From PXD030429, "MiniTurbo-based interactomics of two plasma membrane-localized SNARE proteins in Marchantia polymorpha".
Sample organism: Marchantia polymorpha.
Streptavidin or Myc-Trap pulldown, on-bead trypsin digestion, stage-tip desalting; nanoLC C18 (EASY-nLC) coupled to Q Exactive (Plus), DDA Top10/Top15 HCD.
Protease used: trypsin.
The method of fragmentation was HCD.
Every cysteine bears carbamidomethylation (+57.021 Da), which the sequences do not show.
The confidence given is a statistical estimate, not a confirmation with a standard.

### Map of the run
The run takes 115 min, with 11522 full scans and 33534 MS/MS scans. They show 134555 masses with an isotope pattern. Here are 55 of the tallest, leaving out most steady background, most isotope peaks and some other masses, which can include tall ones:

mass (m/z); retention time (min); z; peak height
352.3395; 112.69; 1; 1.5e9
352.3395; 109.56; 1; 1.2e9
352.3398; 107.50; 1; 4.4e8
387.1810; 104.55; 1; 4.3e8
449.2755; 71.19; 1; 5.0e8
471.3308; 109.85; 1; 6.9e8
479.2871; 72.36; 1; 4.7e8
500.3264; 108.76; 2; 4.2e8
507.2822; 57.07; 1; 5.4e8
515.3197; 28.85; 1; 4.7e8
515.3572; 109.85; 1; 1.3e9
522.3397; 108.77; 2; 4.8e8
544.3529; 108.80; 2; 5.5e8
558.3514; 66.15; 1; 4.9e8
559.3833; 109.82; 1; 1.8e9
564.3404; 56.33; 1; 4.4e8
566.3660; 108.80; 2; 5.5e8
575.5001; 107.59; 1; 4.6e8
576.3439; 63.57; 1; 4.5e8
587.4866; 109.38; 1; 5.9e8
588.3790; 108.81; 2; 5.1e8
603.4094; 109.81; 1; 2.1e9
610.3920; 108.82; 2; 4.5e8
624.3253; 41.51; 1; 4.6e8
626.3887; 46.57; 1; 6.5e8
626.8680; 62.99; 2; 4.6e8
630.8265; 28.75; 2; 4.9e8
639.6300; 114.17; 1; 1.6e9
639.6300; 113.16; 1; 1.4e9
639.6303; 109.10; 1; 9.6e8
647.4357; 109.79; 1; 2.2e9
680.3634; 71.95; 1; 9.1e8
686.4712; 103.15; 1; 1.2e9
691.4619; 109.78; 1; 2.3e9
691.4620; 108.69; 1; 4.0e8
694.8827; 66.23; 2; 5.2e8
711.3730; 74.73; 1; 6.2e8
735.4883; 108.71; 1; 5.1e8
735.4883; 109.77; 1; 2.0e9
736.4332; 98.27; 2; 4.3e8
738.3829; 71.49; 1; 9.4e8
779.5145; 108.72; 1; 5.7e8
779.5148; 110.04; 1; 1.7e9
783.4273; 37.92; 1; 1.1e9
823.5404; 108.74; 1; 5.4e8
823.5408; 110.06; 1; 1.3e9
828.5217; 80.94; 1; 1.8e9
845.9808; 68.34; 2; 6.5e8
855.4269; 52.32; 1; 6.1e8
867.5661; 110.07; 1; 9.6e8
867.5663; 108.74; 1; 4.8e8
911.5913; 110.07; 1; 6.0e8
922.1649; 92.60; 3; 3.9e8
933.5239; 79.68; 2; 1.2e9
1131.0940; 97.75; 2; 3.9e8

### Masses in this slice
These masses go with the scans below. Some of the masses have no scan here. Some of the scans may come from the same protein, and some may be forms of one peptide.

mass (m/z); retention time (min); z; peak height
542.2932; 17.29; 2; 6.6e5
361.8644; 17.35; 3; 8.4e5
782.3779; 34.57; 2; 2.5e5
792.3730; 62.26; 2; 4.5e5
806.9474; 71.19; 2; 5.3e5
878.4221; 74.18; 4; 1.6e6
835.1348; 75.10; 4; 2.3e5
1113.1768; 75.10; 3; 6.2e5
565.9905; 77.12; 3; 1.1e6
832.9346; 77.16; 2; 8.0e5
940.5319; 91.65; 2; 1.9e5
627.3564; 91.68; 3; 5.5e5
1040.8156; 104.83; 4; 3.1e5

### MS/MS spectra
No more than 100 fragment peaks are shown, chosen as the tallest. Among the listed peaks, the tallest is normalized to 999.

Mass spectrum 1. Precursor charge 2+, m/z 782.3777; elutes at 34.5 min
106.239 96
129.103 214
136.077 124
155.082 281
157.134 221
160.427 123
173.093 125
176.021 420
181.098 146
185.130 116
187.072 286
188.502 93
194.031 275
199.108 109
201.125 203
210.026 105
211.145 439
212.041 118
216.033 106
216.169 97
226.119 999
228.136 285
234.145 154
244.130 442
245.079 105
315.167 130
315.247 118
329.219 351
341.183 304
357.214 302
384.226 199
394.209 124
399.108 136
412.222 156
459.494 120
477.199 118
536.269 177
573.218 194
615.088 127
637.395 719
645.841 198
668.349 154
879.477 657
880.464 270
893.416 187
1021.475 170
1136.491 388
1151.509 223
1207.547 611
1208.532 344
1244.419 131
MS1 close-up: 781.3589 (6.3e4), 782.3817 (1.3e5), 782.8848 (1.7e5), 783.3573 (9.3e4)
Interpretation: ATAIADQEDINSTSK - 0.99
Fragment annotation:
226.119: b3-H2O
1207.547: y11
244.130: b3
329.219: a4
357.214: b4
155.082: b2-H2O
129.103: y1-H2O
893.416: y8
536.269: y5
1021.475: y9
234.145: y2
315.167: internal INS
173.093: b2

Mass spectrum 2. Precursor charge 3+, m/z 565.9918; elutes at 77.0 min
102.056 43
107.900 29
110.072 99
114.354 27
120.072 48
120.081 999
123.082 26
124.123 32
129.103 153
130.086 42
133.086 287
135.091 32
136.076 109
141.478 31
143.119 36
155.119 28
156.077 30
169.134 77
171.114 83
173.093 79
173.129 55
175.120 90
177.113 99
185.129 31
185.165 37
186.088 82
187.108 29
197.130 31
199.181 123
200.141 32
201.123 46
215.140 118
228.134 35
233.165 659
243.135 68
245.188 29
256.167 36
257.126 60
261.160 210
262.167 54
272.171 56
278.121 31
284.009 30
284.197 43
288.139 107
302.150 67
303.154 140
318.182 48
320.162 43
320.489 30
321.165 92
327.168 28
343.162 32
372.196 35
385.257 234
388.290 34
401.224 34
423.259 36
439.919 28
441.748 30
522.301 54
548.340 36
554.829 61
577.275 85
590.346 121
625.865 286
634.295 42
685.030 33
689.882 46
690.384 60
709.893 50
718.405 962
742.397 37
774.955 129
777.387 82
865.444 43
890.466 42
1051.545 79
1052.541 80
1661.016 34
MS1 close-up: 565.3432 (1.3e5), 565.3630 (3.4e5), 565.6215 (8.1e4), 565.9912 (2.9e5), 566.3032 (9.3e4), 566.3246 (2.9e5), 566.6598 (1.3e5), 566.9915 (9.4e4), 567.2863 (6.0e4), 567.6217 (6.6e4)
Interpretation: FLGQAALLPREDLPR - 0.99
Fragment annotation:
120.081: imm. F
718.405: y13++
233.165: a2
625.865: y11++
385.257: y3
261.160: b2
774.955: y14++
590.346: y10++
175.120: y1
171.114: internal LG
186.088: internal GQ
554.829: y9++
257.126: internal GQA
272.171: y2
709.893: y13-NH3++
318.182: b3
102.056: imm. E
256.167: internal AAL
143.119: internal LG-CO
185.129: internal AL
441.748: y7++

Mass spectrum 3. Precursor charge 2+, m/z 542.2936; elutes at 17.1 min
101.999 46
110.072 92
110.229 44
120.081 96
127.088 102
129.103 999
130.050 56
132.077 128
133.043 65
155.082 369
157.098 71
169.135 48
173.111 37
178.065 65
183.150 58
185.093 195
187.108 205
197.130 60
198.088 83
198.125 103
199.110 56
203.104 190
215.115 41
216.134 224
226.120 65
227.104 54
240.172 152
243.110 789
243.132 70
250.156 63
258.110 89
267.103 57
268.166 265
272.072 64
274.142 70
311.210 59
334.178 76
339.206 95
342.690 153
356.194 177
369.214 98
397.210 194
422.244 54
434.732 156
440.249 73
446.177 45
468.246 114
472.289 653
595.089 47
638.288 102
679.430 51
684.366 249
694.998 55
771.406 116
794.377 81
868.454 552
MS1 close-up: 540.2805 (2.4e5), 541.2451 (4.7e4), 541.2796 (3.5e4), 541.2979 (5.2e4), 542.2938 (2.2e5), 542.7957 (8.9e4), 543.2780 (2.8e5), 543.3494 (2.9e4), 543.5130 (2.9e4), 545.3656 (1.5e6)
Interpretation: SKPSPDPSIR - 0.90
Fragment annotation:
472.289: y4
868.454: y8
684.366: y6
216.134: b2
434.732: y8++
342.690: y6++
771.406: y7
198.125: b2-H2O
334.178: y6-NH3++
199.110: b2-NH3

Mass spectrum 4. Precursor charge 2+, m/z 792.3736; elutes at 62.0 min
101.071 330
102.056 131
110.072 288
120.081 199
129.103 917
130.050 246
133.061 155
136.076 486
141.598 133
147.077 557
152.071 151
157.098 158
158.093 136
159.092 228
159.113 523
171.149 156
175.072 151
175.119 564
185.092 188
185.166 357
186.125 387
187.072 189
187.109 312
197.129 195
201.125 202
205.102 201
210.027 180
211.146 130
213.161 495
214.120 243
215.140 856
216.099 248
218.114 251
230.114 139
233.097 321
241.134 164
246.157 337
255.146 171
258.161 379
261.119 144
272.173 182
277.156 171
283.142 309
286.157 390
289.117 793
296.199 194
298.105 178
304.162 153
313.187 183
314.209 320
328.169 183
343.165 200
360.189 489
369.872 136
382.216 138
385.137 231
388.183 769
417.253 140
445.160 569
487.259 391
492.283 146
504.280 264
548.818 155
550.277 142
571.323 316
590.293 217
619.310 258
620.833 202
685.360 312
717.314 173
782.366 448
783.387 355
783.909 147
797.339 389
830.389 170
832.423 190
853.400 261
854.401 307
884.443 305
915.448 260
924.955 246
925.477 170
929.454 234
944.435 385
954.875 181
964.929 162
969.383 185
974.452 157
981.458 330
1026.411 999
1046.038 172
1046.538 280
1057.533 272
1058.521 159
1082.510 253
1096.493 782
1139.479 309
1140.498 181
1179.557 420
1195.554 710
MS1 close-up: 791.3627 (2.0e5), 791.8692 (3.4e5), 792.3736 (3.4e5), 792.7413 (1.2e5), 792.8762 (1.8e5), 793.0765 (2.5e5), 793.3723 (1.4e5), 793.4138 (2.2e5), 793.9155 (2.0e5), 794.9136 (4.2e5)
Interpretation: VLTMIGGDGEDSYAR - 0.95
Fragment annotation:
1026.411: y10
175.119: y1
213.161: b2
136.076: imm. Y
797.339: y7
185.166: a2
246.157: y2
314.209: b3
1139.479: y11
296.199: b3-H2O
969.383: y9
158.093: y1-NH3
102.056: imm. E
Likely co-fragmented peptide: SSNVVDQAYDTVER, 2+, precursor 791.87. Ions: b2 175.072, b3 289.117, y2 304.162, b4 388.183, y4 504.280, y6 782.366, y7 853.400, y8 981.458, y9 1096.493, y10 1195.554

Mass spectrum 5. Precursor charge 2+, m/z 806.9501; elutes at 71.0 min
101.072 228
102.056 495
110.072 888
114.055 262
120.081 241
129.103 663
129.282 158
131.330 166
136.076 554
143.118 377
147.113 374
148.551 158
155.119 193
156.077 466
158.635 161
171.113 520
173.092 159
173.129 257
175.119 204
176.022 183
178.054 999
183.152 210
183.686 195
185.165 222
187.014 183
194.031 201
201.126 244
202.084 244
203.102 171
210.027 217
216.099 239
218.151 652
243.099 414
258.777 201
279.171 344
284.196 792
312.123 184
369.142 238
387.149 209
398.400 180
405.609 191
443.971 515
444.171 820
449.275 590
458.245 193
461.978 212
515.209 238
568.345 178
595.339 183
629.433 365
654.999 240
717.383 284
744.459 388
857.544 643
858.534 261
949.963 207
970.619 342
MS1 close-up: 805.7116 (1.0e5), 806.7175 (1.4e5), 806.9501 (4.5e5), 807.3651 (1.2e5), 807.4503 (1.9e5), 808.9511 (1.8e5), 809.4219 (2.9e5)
Interpretation: [Acetyl]-AESGGAQIIDGKLIAK - 0.99
Fragment annotation:
444.171: b5
129.103: y1-H2O
218.151: y2
857.544: y8
102.056: imm. E
243.099: b2
744.459: y7
147.113: y1
629.433: y6
970.619: y9
114.055: b1
201.126: y2-NH3
202.084: internal SGG
369.142: b4-H2O
515.209: b6
101.072: imm. Q
387.149: b4

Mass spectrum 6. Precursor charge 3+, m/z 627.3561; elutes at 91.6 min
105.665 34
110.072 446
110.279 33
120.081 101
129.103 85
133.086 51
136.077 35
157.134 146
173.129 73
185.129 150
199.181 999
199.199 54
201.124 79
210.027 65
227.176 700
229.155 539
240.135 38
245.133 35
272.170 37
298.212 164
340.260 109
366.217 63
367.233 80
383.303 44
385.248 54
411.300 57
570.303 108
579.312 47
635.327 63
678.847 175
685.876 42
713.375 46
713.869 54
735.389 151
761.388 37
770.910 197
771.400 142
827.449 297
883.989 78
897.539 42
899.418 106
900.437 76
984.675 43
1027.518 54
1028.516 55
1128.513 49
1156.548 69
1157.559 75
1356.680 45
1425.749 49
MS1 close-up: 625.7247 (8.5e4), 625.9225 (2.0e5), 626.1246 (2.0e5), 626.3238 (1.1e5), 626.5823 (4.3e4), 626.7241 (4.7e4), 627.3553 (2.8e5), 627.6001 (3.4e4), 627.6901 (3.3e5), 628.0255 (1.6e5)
Interpretation: ILLAISIEKDVDGFHPL - 0.99
Fragment annotation:
199.181: a2
227.176: b2
229.155: y2
110.072: imm. H
827.449: y15++
770.910: y14++
678.847: y12++
298.212: internal LLA
735.389: y13++
185.129: internal LA
157.134: internal LA-CO
340.260: b3
570.303: y5
899.418: y8
120.081: imm. F
201.124: internal IS
883.989: y16++
1157.559: y10 isotope
173.129: internal IS-CO
1156.548: y10
635.327: y11++
366.217: y3
411.300: b4
1028.516: y9 isotope
1027.518: y9
385.248: internal LAIS
1356.680: y12
383.303: a4

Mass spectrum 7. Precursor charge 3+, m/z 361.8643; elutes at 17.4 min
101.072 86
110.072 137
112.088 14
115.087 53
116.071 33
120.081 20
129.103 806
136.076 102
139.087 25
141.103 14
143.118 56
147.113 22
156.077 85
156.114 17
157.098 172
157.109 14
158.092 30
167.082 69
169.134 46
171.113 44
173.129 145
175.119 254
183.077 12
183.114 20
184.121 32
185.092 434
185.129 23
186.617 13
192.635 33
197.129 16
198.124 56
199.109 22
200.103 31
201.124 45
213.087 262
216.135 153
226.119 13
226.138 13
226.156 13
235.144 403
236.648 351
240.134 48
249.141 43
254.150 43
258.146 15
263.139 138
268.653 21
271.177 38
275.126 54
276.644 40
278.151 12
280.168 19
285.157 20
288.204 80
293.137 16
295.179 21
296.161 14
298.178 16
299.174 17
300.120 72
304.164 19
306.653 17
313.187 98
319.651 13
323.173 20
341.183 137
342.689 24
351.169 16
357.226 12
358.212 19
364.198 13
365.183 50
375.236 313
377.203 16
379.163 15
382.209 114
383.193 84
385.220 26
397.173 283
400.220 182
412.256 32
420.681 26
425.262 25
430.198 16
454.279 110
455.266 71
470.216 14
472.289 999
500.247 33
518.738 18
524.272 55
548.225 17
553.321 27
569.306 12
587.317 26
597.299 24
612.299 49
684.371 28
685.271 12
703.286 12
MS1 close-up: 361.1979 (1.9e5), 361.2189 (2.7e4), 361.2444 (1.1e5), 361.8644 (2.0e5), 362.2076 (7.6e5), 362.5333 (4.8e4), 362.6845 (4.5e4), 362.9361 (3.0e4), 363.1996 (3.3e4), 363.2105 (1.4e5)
The same neutral mass as scan 3, at another charge and at about the same time. Recurring here: that scan's b2, y4, y6 and y6++.
Interpretation: SKPSPDPSIR - 0.98
Fragment annotation:
472.289: y4
185.092: internal PS
236.648: y4++
375.236: y3
397.173: internal PSPD
213.087: internal PD
175.119: y1
400.220: b4
157.098: b3++
216.135: b2
173.129: internal SI-CO
382.209: b4-H2O
454.279: y4-H2O
313.187: b3
383.193: b4-NH3
288.204: y2
300.120: internal SPD
455.266: y4-NH3
167.082: internal PS-H2O
198.124: b2-H2O
612.299: b6
240.134: b5-H2O++
201.124: internal SI
249.141: b5++
271.177: y2-NH3
158.092: y1-NH3
684.371: y6
587.317: y5
342.689: y6++
199.109: b2-NH3
295.179: b3-H2O
183.114: internal SI-H2O
285.157: y5-H2O++
280.168: internal PSI-H2O
358.212: y3-NH3
306.653: b6++
298.178: internal PSI
377.203: y7-H2O++
157.109: y1-H2O
112.088: imm. R-NH3
296.161: b3-NH3
226.156: internal KP
569.306: y5-H2O
357.226: y3-H2O

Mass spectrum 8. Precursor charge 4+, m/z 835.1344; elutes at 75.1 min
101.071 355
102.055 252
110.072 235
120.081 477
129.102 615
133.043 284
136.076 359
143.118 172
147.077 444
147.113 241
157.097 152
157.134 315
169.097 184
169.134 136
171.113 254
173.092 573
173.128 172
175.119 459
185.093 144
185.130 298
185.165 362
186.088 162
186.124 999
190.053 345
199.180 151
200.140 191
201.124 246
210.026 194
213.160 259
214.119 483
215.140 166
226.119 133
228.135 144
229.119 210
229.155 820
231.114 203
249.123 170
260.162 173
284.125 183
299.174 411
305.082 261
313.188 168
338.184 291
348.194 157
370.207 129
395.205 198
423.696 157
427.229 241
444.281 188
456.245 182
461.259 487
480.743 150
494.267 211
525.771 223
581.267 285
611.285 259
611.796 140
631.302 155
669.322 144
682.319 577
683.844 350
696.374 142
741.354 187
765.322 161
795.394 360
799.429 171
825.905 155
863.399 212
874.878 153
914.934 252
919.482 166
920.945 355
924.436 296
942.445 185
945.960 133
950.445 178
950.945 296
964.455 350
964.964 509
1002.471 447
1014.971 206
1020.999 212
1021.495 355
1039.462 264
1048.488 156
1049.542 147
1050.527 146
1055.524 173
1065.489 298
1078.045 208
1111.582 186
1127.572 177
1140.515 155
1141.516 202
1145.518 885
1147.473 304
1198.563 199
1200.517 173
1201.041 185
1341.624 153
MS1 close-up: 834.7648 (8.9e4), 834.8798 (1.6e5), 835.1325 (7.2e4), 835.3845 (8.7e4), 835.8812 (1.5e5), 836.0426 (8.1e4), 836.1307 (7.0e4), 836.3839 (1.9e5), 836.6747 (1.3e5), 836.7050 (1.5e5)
Interpretation: LANLANDRIAIEDQEDDGDQTDELTNEYR as its M+1 isotope - 0.85
Fragment annotation:
682.319: y5
175.119: y1
299.174: b3
795.394: y6
136.076: imm. Y
101.071: imm. Q
157.134: a2
185.130: b2
924.436: y7
338.184: y2
581.267: y4
1039.462: y8
102.055: imm. E
1141.516: y9 isotope
1140.515: y9
696.374: b13-H2O++

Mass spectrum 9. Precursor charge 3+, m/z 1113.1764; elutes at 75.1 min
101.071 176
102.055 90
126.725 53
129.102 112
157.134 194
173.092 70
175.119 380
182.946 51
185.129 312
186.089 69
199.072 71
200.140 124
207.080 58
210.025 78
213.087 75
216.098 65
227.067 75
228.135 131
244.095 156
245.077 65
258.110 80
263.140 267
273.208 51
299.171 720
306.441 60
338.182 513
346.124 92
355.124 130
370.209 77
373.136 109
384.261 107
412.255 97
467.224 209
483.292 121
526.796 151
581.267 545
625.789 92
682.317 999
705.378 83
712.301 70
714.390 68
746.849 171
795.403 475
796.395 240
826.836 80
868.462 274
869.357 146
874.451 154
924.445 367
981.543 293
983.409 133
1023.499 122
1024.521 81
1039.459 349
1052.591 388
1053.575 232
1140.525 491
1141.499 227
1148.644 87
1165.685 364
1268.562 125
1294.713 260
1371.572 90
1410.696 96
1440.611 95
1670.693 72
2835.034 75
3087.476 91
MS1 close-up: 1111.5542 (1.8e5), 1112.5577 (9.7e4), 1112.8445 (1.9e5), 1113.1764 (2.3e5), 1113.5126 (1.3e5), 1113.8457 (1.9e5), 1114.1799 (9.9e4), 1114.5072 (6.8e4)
Interpretation: LANLANDRIAIEDQEDDGDQTDELTNEYR as its M+1 isotope - 0.98
Fragment annotation:
682.317: y5
299.171: b3
581.267: y4
338.182: y2
1140.525: y9
795.403: y6
1052.591: b10
175.119: y1
924.445: y7
1165.685: b11
1039.459: y8
185.129: b2
981.543: b9
868.462: b8
1294.713: b12
467.224: y3
157.134: a2
101.071: imm. Q
244.095: internal DQ
526.796: b10++
228.135: internal NL
355.124: internal EDQ-H2O
1268.562: y10
200.140: internal NL-CO
483.292: b5
373.136: internal EDQ
384.261: a4
412.255: b4
1440.611: y12
625.789: y10-H2O++
346.124: internal TDE
102.055: imm. E
1148.644: b11-NH3
705.378: b13++
258.110: internal QE
826.836: y14-H2O++
370.209: internal ANLA
227.067: internal ED-H2O
1670.693: y14
712.301: y12-NH3++
186.089: internal AN
216.098: internal TN
245.077: internal ED

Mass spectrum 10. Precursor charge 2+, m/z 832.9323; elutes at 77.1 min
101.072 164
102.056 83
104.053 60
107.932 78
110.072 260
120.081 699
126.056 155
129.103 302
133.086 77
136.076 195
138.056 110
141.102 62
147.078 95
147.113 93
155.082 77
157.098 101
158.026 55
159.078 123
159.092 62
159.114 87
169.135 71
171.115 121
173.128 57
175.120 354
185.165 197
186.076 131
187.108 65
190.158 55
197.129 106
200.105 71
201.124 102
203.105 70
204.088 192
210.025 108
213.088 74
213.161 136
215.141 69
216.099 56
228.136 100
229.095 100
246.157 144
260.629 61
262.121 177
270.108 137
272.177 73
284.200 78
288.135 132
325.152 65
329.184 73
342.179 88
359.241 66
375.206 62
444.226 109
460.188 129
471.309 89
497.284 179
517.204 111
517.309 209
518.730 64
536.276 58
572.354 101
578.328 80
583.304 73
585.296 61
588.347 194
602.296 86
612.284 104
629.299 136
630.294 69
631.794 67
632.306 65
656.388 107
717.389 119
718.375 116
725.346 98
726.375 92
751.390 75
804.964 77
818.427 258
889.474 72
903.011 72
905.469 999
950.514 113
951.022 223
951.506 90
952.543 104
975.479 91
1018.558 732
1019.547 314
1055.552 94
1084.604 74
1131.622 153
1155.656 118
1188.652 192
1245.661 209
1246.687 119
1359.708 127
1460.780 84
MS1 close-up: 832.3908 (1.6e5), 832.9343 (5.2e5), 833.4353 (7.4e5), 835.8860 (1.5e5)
Interpretation: GTFNGGLLSTEAGTLAR - 0.99
Fragment annotation:
905.469: y9
1018.558: y10
120.081: imm. F
175.120: y1
818.427: y8
1245.661: y13
517.309: y5
588.347: y6
1188.652: y12
1131.622: y11
246.157: y2
629.299: b7-H2O
288.135: b3-H2O
460.188: b5-NH3
1359.708: y14
159.078: b2
717.389: y7
517.204: b6-NH3
444.226: y9-H2O++
228.136: internal GGL
229.095: internal NGG
342.179: internal NGGL
102.056: imm. E
630.294: b7-NH3
359.241: y3

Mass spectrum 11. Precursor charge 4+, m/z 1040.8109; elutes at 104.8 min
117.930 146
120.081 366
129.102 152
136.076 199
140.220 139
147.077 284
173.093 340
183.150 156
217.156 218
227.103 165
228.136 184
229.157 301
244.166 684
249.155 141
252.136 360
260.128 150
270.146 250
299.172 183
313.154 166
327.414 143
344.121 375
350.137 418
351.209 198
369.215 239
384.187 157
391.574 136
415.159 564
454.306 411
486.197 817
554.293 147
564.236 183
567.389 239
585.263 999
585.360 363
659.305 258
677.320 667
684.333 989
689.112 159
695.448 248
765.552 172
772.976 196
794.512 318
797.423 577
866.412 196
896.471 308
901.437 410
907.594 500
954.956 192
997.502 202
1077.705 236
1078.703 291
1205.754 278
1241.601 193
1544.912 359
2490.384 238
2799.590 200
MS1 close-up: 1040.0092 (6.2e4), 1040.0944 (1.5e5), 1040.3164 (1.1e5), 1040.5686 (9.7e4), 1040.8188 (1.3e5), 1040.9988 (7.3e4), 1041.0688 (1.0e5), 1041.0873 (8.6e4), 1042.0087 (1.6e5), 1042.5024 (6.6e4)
Interpretation: SFDVDLPATATEEEILDAVLALN[Deamidated]ANPEIQGILVQLPLPK as its M+2 isotope - 0.40 / SFDVDLPATATEEEILDAVLALNAN[Deamidated]PEIQGILVQLPLPK as its M+2 isotope - 0.40 / SFDVDLPATATEEEILDAVLALNANPEIQGILVQLPLPK as its M+3 isotope - 0.05
Fragment annotation (best match):
244.166: y2
677.320: b6
907.594: y8
350.137: b3
454.306: y4
120.081: imm. F
252.136: internal PAT-H2O
1544.912: y14
794.512: y7
1078.703: y10 isotope
1205.754: y11
659.305: b6-H2O
270.146: internal PAT
695.448: y6
567.389: y5
1077.705: y10
772.976: y14++
299.172: internal IQG
564.236: b5
129.102: y1-H2O

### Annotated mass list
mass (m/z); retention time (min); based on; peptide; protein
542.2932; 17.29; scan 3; SKPSPDPSIR; SPX domain-containing protein (A0A176W241)
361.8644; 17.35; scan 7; SKPSPDPSIR; SPX domain-containing protein (A0A176W241)
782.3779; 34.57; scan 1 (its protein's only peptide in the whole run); ATAIADQEDINSTSK; Putative rRNA methyltransferase (A0A176W1Q6) (rests on one peptide)
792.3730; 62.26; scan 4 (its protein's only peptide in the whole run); VLTMIGGDGEDSYAR; Uncharacterized protein (A0A176WNP7) (rests on one peptide)
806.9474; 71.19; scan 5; [Acetyl]-AESGGAQIIDGKLIAK; Uncharacterized protein (A0A176WIM3)
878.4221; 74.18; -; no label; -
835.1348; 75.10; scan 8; LANLANDRIAIEDQEDDGDQTDELTNEYR as its M+1 isotope; SPX domain-containing protein (A0A176W241)
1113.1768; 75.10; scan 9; LANLANDRIAIEDQEDDGDQTDELTNEYR as its M+1 isotope; SPX domain-containing protein (A0A176W241)
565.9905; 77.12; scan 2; FLGQAALLPREDLPR; SPX domain-containing protein (A0A176W241)
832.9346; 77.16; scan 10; GTFNGGLLSTEAGTLAR; SPX domain-containing protein (A0A176W241)
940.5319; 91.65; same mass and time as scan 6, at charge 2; ILLAISIEKDVDGFHPL; Uncharacterized protein (A0A176WIM3)
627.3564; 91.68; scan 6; ILLAISIEKDVDGFHPL; Uncharacterized protein (A0A176WIM3)
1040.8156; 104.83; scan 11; SFDVDLPATATEEEILDAVLALN[Deamidated]ANPEIQGILVQLPLPK as its M+2 isotope (uncertain); Uncharacterized protein (A0A176WIM3)

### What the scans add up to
- Scans 2, 3, 7, 8, 9 and 10: 4 peptides of SPX domain-containing protein (AXG93_3817s1180, A0A176W241). These scans cover residues 124-152, 269-283, 499-508 and 694-710 of its 755 residues.
- Scans 5, 6 and 11: 3 peptides of Uncharacterized protein (AXG93_673s1540, A0A176WIM3). These scans cover residues 2-17, 69-107 and 114-130 of its 299 residues.